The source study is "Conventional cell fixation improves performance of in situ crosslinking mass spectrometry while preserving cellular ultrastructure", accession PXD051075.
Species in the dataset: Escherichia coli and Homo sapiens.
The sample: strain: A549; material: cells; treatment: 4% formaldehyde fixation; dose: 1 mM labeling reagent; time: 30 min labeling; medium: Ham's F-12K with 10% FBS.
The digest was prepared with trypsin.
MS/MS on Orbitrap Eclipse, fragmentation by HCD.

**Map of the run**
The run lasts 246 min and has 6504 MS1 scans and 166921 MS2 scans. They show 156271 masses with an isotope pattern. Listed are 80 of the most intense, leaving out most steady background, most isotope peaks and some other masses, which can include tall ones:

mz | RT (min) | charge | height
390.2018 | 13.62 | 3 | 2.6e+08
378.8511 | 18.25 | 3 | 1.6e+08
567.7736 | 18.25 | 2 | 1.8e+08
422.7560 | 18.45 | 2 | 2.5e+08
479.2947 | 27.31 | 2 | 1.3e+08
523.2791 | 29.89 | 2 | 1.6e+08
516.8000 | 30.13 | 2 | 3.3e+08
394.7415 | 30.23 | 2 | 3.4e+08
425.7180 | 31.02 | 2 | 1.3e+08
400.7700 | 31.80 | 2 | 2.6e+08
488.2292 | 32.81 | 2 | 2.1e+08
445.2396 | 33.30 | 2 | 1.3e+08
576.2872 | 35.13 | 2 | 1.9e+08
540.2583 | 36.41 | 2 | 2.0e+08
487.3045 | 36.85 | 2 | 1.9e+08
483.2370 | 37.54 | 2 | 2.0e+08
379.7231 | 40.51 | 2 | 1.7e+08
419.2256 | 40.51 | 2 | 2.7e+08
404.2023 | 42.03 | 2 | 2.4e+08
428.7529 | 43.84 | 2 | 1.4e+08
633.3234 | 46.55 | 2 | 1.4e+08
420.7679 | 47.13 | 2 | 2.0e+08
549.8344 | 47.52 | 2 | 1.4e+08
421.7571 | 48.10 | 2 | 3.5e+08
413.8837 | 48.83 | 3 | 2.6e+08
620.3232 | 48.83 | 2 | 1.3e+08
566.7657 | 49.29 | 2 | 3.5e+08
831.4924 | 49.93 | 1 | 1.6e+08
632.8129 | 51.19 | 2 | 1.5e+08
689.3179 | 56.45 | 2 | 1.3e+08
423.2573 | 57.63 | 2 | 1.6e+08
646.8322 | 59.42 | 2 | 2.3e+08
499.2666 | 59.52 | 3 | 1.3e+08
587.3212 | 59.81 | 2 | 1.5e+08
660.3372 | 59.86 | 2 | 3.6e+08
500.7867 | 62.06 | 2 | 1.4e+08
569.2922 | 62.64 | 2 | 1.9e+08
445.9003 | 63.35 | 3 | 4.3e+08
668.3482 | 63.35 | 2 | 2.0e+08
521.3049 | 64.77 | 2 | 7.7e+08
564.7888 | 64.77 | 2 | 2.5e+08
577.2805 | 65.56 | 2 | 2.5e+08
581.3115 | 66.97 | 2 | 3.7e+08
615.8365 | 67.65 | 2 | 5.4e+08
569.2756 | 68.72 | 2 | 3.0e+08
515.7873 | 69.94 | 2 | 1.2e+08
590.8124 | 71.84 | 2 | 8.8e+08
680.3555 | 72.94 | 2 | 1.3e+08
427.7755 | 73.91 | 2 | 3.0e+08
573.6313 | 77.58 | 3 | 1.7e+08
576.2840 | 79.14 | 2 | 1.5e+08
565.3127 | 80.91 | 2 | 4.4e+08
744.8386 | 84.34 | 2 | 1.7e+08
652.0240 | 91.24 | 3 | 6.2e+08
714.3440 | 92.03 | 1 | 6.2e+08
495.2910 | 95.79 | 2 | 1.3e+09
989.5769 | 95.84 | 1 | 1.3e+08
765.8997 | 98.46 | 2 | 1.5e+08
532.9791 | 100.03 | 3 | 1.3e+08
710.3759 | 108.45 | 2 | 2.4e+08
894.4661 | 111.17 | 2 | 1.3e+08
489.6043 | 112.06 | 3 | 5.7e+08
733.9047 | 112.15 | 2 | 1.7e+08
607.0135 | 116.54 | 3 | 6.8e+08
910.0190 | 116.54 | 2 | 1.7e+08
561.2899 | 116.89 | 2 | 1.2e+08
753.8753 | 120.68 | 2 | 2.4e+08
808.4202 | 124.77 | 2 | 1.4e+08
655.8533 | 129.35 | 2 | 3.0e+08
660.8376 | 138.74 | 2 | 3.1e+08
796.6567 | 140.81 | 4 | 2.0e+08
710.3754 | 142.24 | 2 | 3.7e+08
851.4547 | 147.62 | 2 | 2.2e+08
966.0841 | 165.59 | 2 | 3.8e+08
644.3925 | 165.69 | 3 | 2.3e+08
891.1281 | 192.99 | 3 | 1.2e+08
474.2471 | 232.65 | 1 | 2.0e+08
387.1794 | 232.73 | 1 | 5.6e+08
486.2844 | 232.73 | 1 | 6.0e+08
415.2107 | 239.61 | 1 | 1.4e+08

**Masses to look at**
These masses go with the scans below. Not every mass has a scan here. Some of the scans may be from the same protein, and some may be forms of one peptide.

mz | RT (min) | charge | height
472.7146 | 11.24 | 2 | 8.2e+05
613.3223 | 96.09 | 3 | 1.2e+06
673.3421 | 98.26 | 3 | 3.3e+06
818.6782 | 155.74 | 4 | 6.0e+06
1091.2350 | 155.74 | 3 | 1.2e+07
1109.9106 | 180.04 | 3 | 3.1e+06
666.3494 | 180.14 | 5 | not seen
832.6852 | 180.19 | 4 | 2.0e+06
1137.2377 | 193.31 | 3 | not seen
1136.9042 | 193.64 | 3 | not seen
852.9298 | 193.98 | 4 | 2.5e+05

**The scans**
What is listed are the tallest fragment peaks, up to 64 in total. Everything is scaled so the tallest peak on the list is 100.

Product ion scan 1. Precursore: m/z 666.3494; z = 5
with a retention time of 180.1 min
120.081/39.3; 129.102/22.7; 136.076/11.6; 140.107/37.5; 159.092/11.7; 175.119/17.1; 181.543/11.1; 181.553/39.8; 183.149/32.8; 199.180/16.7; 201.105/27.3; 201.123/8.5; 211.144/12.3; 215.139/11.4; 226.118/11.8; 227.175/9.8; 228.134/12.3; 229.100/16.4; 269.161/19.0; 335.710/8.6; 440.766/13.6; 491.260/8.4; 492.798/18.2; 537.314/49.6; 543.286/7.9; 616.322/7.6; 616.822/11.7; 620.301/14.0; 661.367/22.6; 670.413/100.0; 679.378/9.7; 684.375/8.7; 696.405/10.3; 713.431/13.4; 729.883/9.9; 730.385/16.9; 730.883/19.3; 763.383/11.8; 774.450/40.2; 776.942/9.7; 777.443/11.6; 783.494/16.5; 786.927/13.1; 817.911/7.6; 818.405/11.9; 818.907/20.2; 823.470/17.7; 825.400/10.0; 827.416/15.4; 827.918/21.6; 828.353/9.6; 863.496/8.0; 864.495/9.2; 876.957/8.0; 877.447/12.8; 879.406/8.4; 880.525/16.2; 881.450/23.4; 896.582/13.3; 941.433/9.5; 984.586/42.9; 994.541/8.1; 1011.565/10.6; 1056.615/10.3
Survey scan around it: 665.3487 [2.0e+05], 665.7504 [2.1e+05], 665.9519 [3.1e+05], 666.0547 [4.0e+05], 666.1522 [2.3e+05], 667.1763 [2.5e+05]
Labelled peaks: no ion series assigned
Call: not identified

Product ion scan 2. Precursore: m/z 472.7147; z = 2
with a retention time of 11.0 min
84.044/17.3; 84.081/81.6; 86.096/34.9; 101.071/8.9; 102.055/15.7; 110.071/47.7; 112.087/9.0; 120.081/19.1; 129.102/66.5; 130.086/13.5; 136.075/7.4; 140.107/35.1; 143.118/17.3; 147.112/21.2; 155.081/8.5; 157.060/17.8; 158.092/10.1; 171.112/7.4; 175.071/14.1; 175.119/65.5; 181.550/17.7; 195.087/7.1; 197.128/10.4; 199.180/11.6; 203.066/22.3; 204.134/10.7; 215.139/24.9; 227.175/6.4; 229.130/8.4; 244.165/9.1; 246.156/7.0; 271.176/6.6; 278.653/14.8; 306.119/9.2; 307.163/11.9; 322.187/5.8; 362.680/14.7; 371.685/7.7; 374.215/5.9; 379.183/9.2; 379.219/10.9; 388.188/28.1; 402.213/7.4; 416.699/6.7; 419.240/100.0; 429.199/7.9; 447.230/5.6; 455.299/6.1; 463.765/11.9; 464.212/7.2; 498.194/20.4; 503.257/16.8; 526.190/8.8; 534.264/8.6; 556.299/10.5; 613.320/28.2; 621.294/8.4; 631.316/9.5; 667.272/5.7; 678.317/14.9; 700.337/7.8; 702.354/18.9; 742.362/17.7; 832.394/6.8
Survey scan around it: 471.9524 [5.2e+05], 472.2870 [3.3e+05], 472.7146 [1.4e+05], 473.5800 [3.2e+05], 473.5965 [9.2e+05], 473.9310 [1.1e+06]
Labelled peaks:
84.044 imm E-H2O
102.055 imm E
110.071 imm H
112.087 imm R-NH3
120.081 imm F
158.092 y1-NH3
175.071 a2
175.119 y1
203.066 b2
278.653 y4++
307.163 y5++
322.187 y2
362.680 y6-H2O++
371.685 y6++
402.213 y3-NH3
419.240 y3
429.199 y7++
498.194 a5
526.190 b5
556.299 y4
613.320 y5
742.362 y6
Call: SDEGHPFR (firm)
Protein: Reticulon-4 (RTN4, Q9NQC3)

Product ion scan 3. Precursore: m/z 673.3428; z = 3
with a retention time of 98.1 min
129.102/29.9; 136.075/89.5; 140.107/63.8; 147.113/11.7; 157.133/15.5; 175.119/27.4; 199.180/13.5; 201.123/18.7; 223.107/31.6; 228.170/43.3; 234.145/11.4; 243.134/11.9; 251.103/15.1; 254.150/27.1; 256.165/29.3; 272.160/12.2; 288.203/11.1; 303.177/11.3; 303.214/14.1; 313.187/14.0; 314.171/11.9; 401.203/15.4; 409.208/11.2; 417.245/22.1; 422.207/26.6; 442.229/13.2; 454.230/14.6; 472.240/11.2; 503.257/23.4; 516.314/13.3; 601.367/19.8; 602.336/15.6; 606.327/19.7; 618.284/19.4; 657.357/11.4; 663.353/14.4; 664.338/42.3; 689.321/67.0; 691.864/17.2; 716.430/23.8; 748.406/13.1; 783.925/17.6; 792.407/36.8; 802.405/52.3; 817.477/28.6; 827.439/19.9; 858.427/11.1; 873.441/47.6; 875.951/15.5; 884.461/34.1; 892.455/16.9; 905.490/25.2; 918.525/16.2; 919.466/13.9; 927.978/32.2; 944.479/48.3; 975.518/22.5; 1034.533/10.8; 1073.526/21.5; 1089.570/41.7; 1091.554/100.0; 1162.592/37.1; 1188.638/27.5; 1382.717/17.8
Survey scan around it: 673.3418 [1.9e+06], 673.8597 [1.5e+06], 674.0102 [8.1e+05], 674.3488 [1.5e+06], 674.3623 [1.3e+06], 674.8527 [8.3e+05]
Labelled peaks:
136.075 imm Y
175.119 y1
223.107 a2
251.103 b2
254.150 internal SAL-H2O
272.160 internal SAL
288.203 y2
417.245 y3
601.367 y4
618.284 b6-H2O
663.353 y10++
691.864 y11++
748.406 y12++
783.925 y13++
827.439 y14++
875.951 y15-NH3++
884.461 y15++
919.466 y16-NH3++
927.978 y16++
1089.570 y8
1188.638 y9
1382.717 y11
Call: YSNSALGHVNC[Carbamidomethyl]TIK[Propionyl]ELR (good)
Protein: Reticulon-4 (RTN4, Q9NQC3)

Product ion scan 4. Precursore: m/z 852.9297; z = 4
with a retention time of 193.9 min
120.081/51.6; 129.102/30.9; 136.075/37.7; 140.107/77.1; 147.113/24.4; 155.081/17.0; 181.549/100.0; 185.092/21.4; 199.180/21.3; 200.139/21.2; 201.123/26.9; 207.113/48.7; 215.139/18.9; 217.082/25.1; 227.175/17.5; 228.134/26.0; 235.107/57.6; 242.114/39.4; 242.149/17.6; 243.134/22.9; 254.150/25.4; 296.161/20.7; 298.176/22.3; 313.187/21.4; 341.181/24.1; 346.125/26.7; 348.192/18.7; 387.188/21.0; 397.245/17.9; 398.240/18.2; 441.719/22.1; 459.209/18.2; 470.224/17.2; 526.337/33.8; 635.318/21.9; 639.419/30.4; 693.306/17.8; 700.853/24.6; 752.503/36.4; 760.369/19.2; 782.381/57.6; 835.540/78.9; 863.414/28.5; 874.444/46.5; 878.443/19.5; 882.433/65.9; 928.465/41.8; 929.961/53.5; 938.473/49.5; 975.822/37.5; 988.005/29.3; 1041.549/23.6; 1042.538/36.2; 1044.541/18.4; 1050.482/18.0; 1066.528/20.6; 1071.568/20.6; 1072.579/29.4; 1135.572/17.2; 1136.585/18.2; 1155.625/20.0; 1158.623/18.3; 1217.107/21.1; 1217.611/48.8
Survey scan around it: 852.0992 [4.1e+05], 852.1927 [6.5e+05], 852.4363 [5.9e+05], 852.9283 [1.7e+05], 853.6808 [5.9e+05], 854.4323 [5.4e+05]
Labelled peaks:
129.102 y1-H2O
136.075 imm Y
147.113 y1
207.113 a2
235.107 b2
242.149 internal ALG
346.125 internal ESE
348.192 b3
387.188 internal SEVA
459.209 internal LESE
635.318 y5
693.306 b6
700.853 y13++
782.381 y14++
863.414 b8
874.444 y15++
928.465 y8
929.961 y16-NH3++
938.473 y16++
988.005 y17++
1041.549 y9
1044.541 y18++
1217.107 y21++
1217.611 y21++ isotope
Call: AYLESEVAISEELVQK[Propionyl]YSNSALGHVNC[Carbamidomethyl]TIK (good)
Protein: Reticulon-4 (RTN4, Q9NQC3)

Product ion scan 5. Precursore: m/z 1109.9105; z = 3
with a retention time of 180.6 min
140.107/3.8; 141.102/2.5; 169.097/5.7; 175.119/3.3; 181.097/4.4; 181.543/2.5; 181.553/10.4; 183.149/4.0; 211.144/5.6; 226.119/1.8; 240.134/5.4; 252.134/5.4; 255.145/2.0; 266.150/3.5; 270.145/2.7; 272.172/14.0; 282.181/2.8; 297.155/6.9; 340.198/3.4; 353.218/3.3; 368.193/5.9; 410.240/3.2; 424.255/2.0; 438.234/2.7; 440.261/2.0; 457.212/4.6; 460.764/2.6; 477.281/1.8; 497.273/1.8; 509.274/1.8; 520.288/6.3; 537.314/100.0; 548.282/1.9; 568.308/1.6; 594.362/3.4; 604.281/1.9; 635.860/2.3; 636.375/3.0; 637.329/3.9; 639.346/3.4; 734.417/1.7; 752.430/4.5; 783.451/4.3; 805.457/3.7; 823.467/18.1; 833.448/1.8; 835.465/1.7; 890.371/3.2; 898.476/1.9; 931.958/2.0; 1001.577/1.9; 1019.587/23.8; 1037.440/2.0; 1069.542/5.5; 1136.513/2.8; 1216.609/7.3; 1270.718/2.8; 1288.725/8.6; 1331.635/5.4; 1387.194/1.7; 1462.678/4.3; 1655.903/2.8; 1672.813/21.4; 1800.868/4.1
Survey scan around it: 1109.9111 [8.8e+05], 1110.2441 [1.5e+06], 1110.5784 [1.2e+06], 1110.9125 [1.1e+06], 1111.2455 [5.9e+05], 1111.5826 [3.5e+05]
Labelled peaks:
141.102 internal PA-CO
169.097 internal PA
175.119 y1
183.149 internal PL-CO
211.144 internal PL
226.119 internal GAP
240.134 internal PAA
252.134 internal PTA-H2O
255.145 y2-NH3
266.150 internal PPA
270.145 internal PTA
272.172 y2
282.181 b2
297.155 internal PAAG
353.218 b3
368.193 internal PAAGA
410.240 internal PAAGL
424.255 b4
438.234 internal PTAPA
440.261 y4
457.212 internal PLMD
460.764 b10++
497.273 internal PAAGLS
509.274 internal PTAPAA
520.288 y5-NH3
537.314 y5
594.362 b6
604.281 internal PLMDF
635.860 b14-H2O++
734.417 b8-H2O
752.430 b8
783.451 y7
805.457 b9-H2O
823.467 b9
898.476 y8
1001.577 b11-H2O
1019.587 b11
1069.542 y10
1216.609 y11
1270.718 b14-H2O
1288.725 b14
1331.635 y12
1387.194 b29-H2O++
1462.678 y13
1655.903 b19
1672.813 y15
1800.868 y17
Call: K[Propionyl]PAAGLSAAPVPTAPAAGAPLMDFGNDFVPPAPR (tentative); or [Propionyl]-KPAAGLSAAPVPTAPAAGAPLMDFGNDFVPPAPR (speculative)
Protein: Reticulon-4 (RTN4, Q9NQC3)

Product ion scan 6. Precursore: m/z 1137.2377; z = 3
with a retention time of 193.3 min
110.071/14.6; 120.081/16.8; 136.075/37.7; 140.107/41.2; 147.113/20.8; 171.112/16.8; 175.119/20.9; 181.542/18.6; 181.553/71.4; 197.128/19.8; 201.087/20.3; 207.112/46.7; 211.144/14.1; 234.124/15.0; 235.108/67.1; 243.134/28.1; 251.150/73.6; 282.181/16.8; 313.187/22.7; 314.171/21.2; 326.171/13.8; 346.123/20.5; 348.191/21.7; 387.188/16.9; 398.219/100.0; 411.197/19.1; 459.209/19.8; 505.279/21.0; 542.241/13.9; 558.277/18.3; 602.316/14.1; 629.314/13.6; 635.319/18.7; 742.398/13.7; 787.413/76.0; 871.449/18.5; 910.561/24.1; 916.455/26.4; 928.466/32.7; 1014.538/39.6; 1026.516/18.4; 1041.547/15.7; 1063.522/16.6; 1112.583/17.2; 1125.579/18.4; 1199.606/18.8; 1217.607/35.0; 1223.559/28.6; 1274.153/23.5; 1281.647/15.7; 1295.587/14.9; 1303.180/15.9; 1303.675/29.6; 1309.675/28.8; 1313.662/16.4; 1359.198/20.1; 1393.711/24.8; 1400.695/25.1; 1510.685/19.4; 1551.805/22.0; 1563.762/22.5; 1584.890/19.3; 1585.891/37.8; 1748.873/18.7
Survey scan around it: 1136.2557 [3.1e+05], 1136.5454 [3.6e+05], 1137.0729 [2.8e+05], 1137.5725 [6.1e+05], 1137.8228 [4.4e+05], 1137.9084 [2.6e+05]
Compared with scan 4, the neutral mass is about 1.00 Da heavier. Recurring here: scan 4's b2, b3, y1, y5, y8 and y9. Shifted by that mass, divided by the ion's charge: scan 4's y21++ to 1217.607.
Labelled peaks:
110.071 imm H
136.075 imm Y
147.113 y1
207.112 a2
235.108 b2
346.123 internal ESE
348.191 b3
387.188 internal SEVA
459.209 internal LESE
635.319 y5
871.449 y7
928.466 y8
1041.547 y9
1063.522 b10
1112.583 y10
1199.606 y11
1217.607 y21++
1274.153 y22++
1309.675 y23++
1313.662 y12
1359.198 y24++
1400.695 y13
1563.762 y14
1748.873 y15
Call: AYLESEVAISEELVQK[Carbamidomethyl]YSNSALGHVNC[Carbamidomethyl]TIK (good)
Protein: Reticulon-4 (RTN4, Q9NQC3)

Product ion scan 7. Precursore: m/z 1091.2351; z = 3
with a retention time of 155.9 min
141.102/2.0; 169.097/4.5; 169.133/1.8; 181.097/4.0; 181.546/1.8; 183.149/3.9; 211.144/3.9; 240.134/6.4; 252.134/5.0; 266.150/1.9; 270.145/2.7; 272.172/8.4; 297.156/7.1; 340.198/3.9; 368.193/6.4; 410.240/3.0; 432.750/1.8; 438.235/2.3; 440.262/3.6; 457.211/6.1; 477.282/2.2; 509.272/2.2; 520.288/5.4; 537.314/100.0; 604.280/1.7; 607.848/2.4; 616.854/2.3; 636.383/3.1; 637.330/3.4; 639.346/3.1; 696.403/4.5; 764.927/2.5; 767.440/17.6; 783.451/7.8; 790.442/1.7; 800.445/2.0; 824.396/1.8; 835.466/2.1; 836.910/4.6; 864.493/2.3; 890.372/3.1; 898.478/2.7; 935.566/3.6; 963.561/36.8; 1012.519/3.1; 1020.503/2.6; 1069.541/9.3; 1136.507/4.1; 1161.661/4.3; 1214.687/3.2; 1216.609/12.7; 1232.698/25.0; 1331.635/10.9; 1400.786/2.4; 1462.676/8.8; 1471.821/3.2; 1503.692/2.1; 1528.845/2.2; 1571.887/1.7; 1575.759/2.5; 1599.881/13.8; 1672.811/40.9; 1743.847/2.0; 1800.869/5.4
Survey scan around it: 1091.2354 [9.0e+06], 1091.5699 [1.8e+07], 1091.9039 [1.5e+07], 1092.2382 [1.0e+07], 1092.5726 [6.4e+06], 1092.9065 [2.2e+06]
Labelled peaks:
141.102 internal PA-CO
169.097 internal PA
183.149 internal PL-CO
211.144 internal PL
240.134 internal PAA
252.134 internal PTA-H2O
266.150 internal PPA
270.145 internal PTA
272.172 y2
297.156 internal PAAG
368.193 internal PAAGA
410.240 internal PAAGL
432.750 b10++
438.235 internal PTAPA
440.262 y4
457.211 internal PLMD
509.272 internal PTAPAA
520.288 y5-NH3
537.314 y5
604.280 internal PLMDF
607.848 b14-H2O++
616.854 b14++
636.383 y6
696.403 b8
764.927 b18++
767.440 b9
783.451 y7
800.445 b19++
836.910 y15++
864.493 b10
898.478 y8
935.566 a11
963.561 b11
1012.519 y9
1020.503 y20++
1069.541 y10
1161.661 b13
1214.687 b14-H2O
1216.609 y11
1232.698 b14
1331.635 y12
1400.786 b16
1462.676 y13
1471.821 b17
1528.845 b18
1571.887 a19
1575.759 y14
1599.881 b19
1672.811 y15
1743.847 y16
1800.869 y17
Call: KPAAGLSAAPVPTAPAAGAPLMDFGNDFVPPAPR (firm)
Protein: Reticulon-4 (RTN4, Q9NQC3)

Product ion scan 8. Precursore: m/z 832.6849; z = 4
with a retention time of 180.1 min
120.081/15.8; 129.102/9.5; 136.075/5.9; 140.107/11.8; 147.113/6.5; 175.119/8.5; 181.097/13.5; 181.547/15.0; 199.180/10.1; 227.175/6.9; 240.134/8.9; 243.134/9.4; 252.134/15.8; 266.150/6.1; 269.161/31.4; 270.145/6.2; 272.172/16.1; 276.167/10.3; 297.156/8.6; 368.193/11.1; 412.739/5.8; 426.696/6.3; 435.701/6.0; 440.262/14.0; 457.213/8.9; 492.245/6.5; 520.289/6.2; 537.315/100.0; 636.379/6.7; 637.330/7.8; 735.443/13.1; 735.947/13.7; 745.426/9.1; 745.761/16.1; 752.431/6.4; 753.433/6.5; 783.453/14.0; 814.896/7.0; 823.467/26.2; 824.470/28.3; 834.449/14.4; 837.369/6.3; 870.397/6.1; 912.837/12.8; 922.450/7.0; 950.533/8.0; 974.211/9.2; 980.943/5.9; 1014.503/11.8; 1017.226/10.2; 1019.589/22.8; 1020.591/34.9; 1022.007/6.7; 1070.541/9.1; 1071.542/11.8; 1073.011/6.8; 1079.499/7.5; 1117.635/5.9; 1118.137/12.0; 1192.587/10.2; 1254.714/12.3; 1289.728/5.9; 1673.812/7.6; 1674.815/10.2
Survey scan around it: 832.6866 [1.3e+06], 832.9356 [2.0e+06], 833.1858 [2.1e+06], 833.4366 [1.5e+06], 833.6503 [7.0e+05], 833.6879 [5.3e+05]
Labelled peaks: no ion series assigned
Call: no reliable match

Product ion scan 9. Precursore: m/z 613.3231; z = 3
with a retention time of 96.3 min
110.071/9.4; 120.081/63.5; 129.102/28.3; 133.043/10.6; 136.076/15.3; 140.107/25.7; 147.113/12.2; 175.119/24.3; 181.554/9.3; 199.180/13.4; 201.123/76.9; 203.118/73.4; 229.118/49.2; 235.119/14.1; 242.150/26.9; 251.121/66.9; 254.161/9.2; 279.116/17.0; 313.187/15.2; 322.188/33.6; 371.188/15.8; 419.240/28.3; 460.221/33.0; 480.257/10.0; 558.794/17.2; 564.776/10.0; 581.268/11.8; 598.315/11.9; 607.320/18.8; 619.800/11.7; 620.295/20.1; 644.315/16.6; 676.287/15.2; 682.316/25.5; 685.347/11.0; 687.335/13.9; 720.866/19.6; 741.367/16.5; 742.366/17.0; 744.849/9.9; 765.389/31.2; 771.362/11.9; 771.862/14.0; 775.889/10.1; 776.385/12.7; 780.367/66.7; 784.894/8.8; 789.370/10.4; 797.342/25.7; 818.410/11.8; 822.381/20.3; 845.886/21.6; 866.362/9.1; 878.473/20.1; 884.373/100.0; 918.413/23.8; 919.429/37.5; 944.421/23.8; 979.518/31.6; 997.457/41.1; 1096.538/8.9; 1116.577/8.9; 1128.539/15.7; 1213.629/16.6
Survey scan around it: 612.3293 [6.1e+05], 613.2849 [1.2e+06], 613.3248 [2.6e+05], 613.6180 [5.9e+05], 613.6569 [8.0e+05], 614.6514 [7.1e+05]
Compared with scan 2, the neutral mass is about 893.53 Da heavier. The peaks in common include scan 2's y1, y2, y3 and y6.
Labelled peaks:
110.071 imm H
120.081 imm F
129.102 a2
175.119 y1
313.187 internal IQA
322.188 y2
419.240 y3
564.776 y9++
607.320 prec-H2O+++
619.800 y10-H2O++
620.295 y10-NH3++
685.347 y11++
720.866 y12++
742.366 y6
775.889 y13-H2O++
776.385 y13-NH3++
784.894 y13++
944.421 y8
1128.539 y9
Call: GVIQAIQK[Propionyl]SDEGHPFR (good)
Protein: Reticulon-4 (RTN4, Q9NQC3)

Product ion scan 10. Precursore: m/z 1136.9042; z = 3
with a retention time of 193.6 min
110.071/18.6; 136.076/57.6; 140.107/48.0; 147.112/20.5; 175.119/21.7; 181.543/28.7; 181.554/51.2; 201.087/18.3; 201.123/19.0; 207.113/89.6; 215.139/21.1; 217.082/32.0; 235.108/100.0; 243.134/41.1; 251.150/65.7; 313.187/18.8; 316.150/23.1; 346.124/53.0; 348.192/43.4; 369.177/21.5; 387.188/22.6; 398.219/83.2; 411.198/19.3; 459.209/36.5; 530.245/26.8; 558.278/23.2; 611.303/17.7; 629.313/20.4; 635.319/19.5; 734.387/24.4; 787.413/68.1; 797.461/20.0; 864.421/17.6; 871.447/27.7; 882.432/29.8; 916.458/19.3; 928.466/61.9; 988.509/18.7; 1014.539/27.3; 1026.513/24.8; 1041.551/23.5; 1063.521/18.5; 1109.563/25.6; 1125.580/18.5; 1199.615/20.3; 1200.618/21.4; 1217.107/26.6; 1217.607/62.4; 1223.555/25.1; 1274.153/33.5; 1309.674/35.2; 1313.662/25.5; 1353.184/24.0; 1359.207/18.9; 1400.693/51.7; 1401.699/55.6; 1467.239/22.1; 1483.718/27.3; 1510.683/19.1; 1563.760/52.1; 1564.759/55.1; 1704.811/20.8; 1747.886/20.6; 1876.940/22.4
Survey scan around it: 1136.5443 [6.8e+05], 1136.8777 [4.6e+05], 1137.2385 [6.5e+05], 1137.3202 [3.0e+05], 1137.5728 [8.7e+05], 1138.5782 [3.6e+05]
Same neutral mass as scan 4, in a different charge state and at about the same time. The peaks in common include that scan's b2, b3, y1, y5, y8, y9 and y21++.
Labelled peaks:
110.071 imm H
136.076 imm Y
147.112 y1
207.113 a2
235.108 b2
316.150 internal SEV
346.124 internal ESE
348.192 b3
387.188 internal SEVA
459.209 internal LESE
635.319 y5
734.387 y6
871.447 y7
928.466 y8
1041.551 y9
1063.521 b10
1199.615 y11
1200.618 y11 isotope
1217.107 y21++
1217.607 y21++ isotope
1313.662 y12
1400.693 y13
1401.699 y13 isotope
1563.760 y14
1564.759 y14 isotope
1747.886 y15
Call: AYLESEVAISEELVQK[Propionyl]YSNSALGHVNC[Carbamidomethyl]TIK (good)
Protein: Reticulon-4 (RTN4, Q9NQC3)

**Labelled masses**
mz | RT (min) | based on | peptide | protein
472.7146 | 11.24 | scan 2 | SDEGHPFR | RTN4
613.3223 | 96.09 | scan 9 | GVIQAIQK[Propionyl]SDEGHPFR | RTN4
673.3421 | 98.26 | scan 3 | YSNSALGHVNC[Carbamidomethyl]TIK[Propionyl]ELR | RTN4
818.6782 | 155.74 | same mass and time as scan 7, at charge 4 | KPAAGLSAAPVPTAPAAGAPLMDFGNDFVPPAPR | RTN4
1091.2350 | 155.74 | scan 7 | KPAAGLSAAPVPTAPAAGAPLMDFGNDFVPPAPR | RTN4
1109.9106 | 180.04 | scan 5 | K[Propionyl]PAAGLSAAPVPTAPAAGAPLMDFGNDFVPPAPR (site uncertain) | RTN4
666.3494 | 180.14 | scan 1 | no label | -
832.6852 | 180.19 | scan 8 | no label | -
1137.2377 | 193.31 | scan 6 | AYLESEVAISEELVQK[Carbamidomethyl]YSNSALGHVNC[Carbamidomethyl]TIK | RTN4
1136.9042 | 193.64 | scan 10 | AYLESEVAISEELVQK[Propionyl]YSNSALGHVNC[Carbamidomethyl]TIK | RTN4
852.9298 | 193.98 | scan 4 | AYLESEVAISEELVQK[Propionyl]YSNSALGHVNC[Carbamidomethyl]TIK | RTN4

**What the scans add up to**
- Scans 2, 3, 4, 5, 6, 7, 9 and 10: 5 peptides of Reticulon-4 (RTN4, Q9NQC3). These scans cover residues 58-91 and 1059-1107 of its 1192 residues.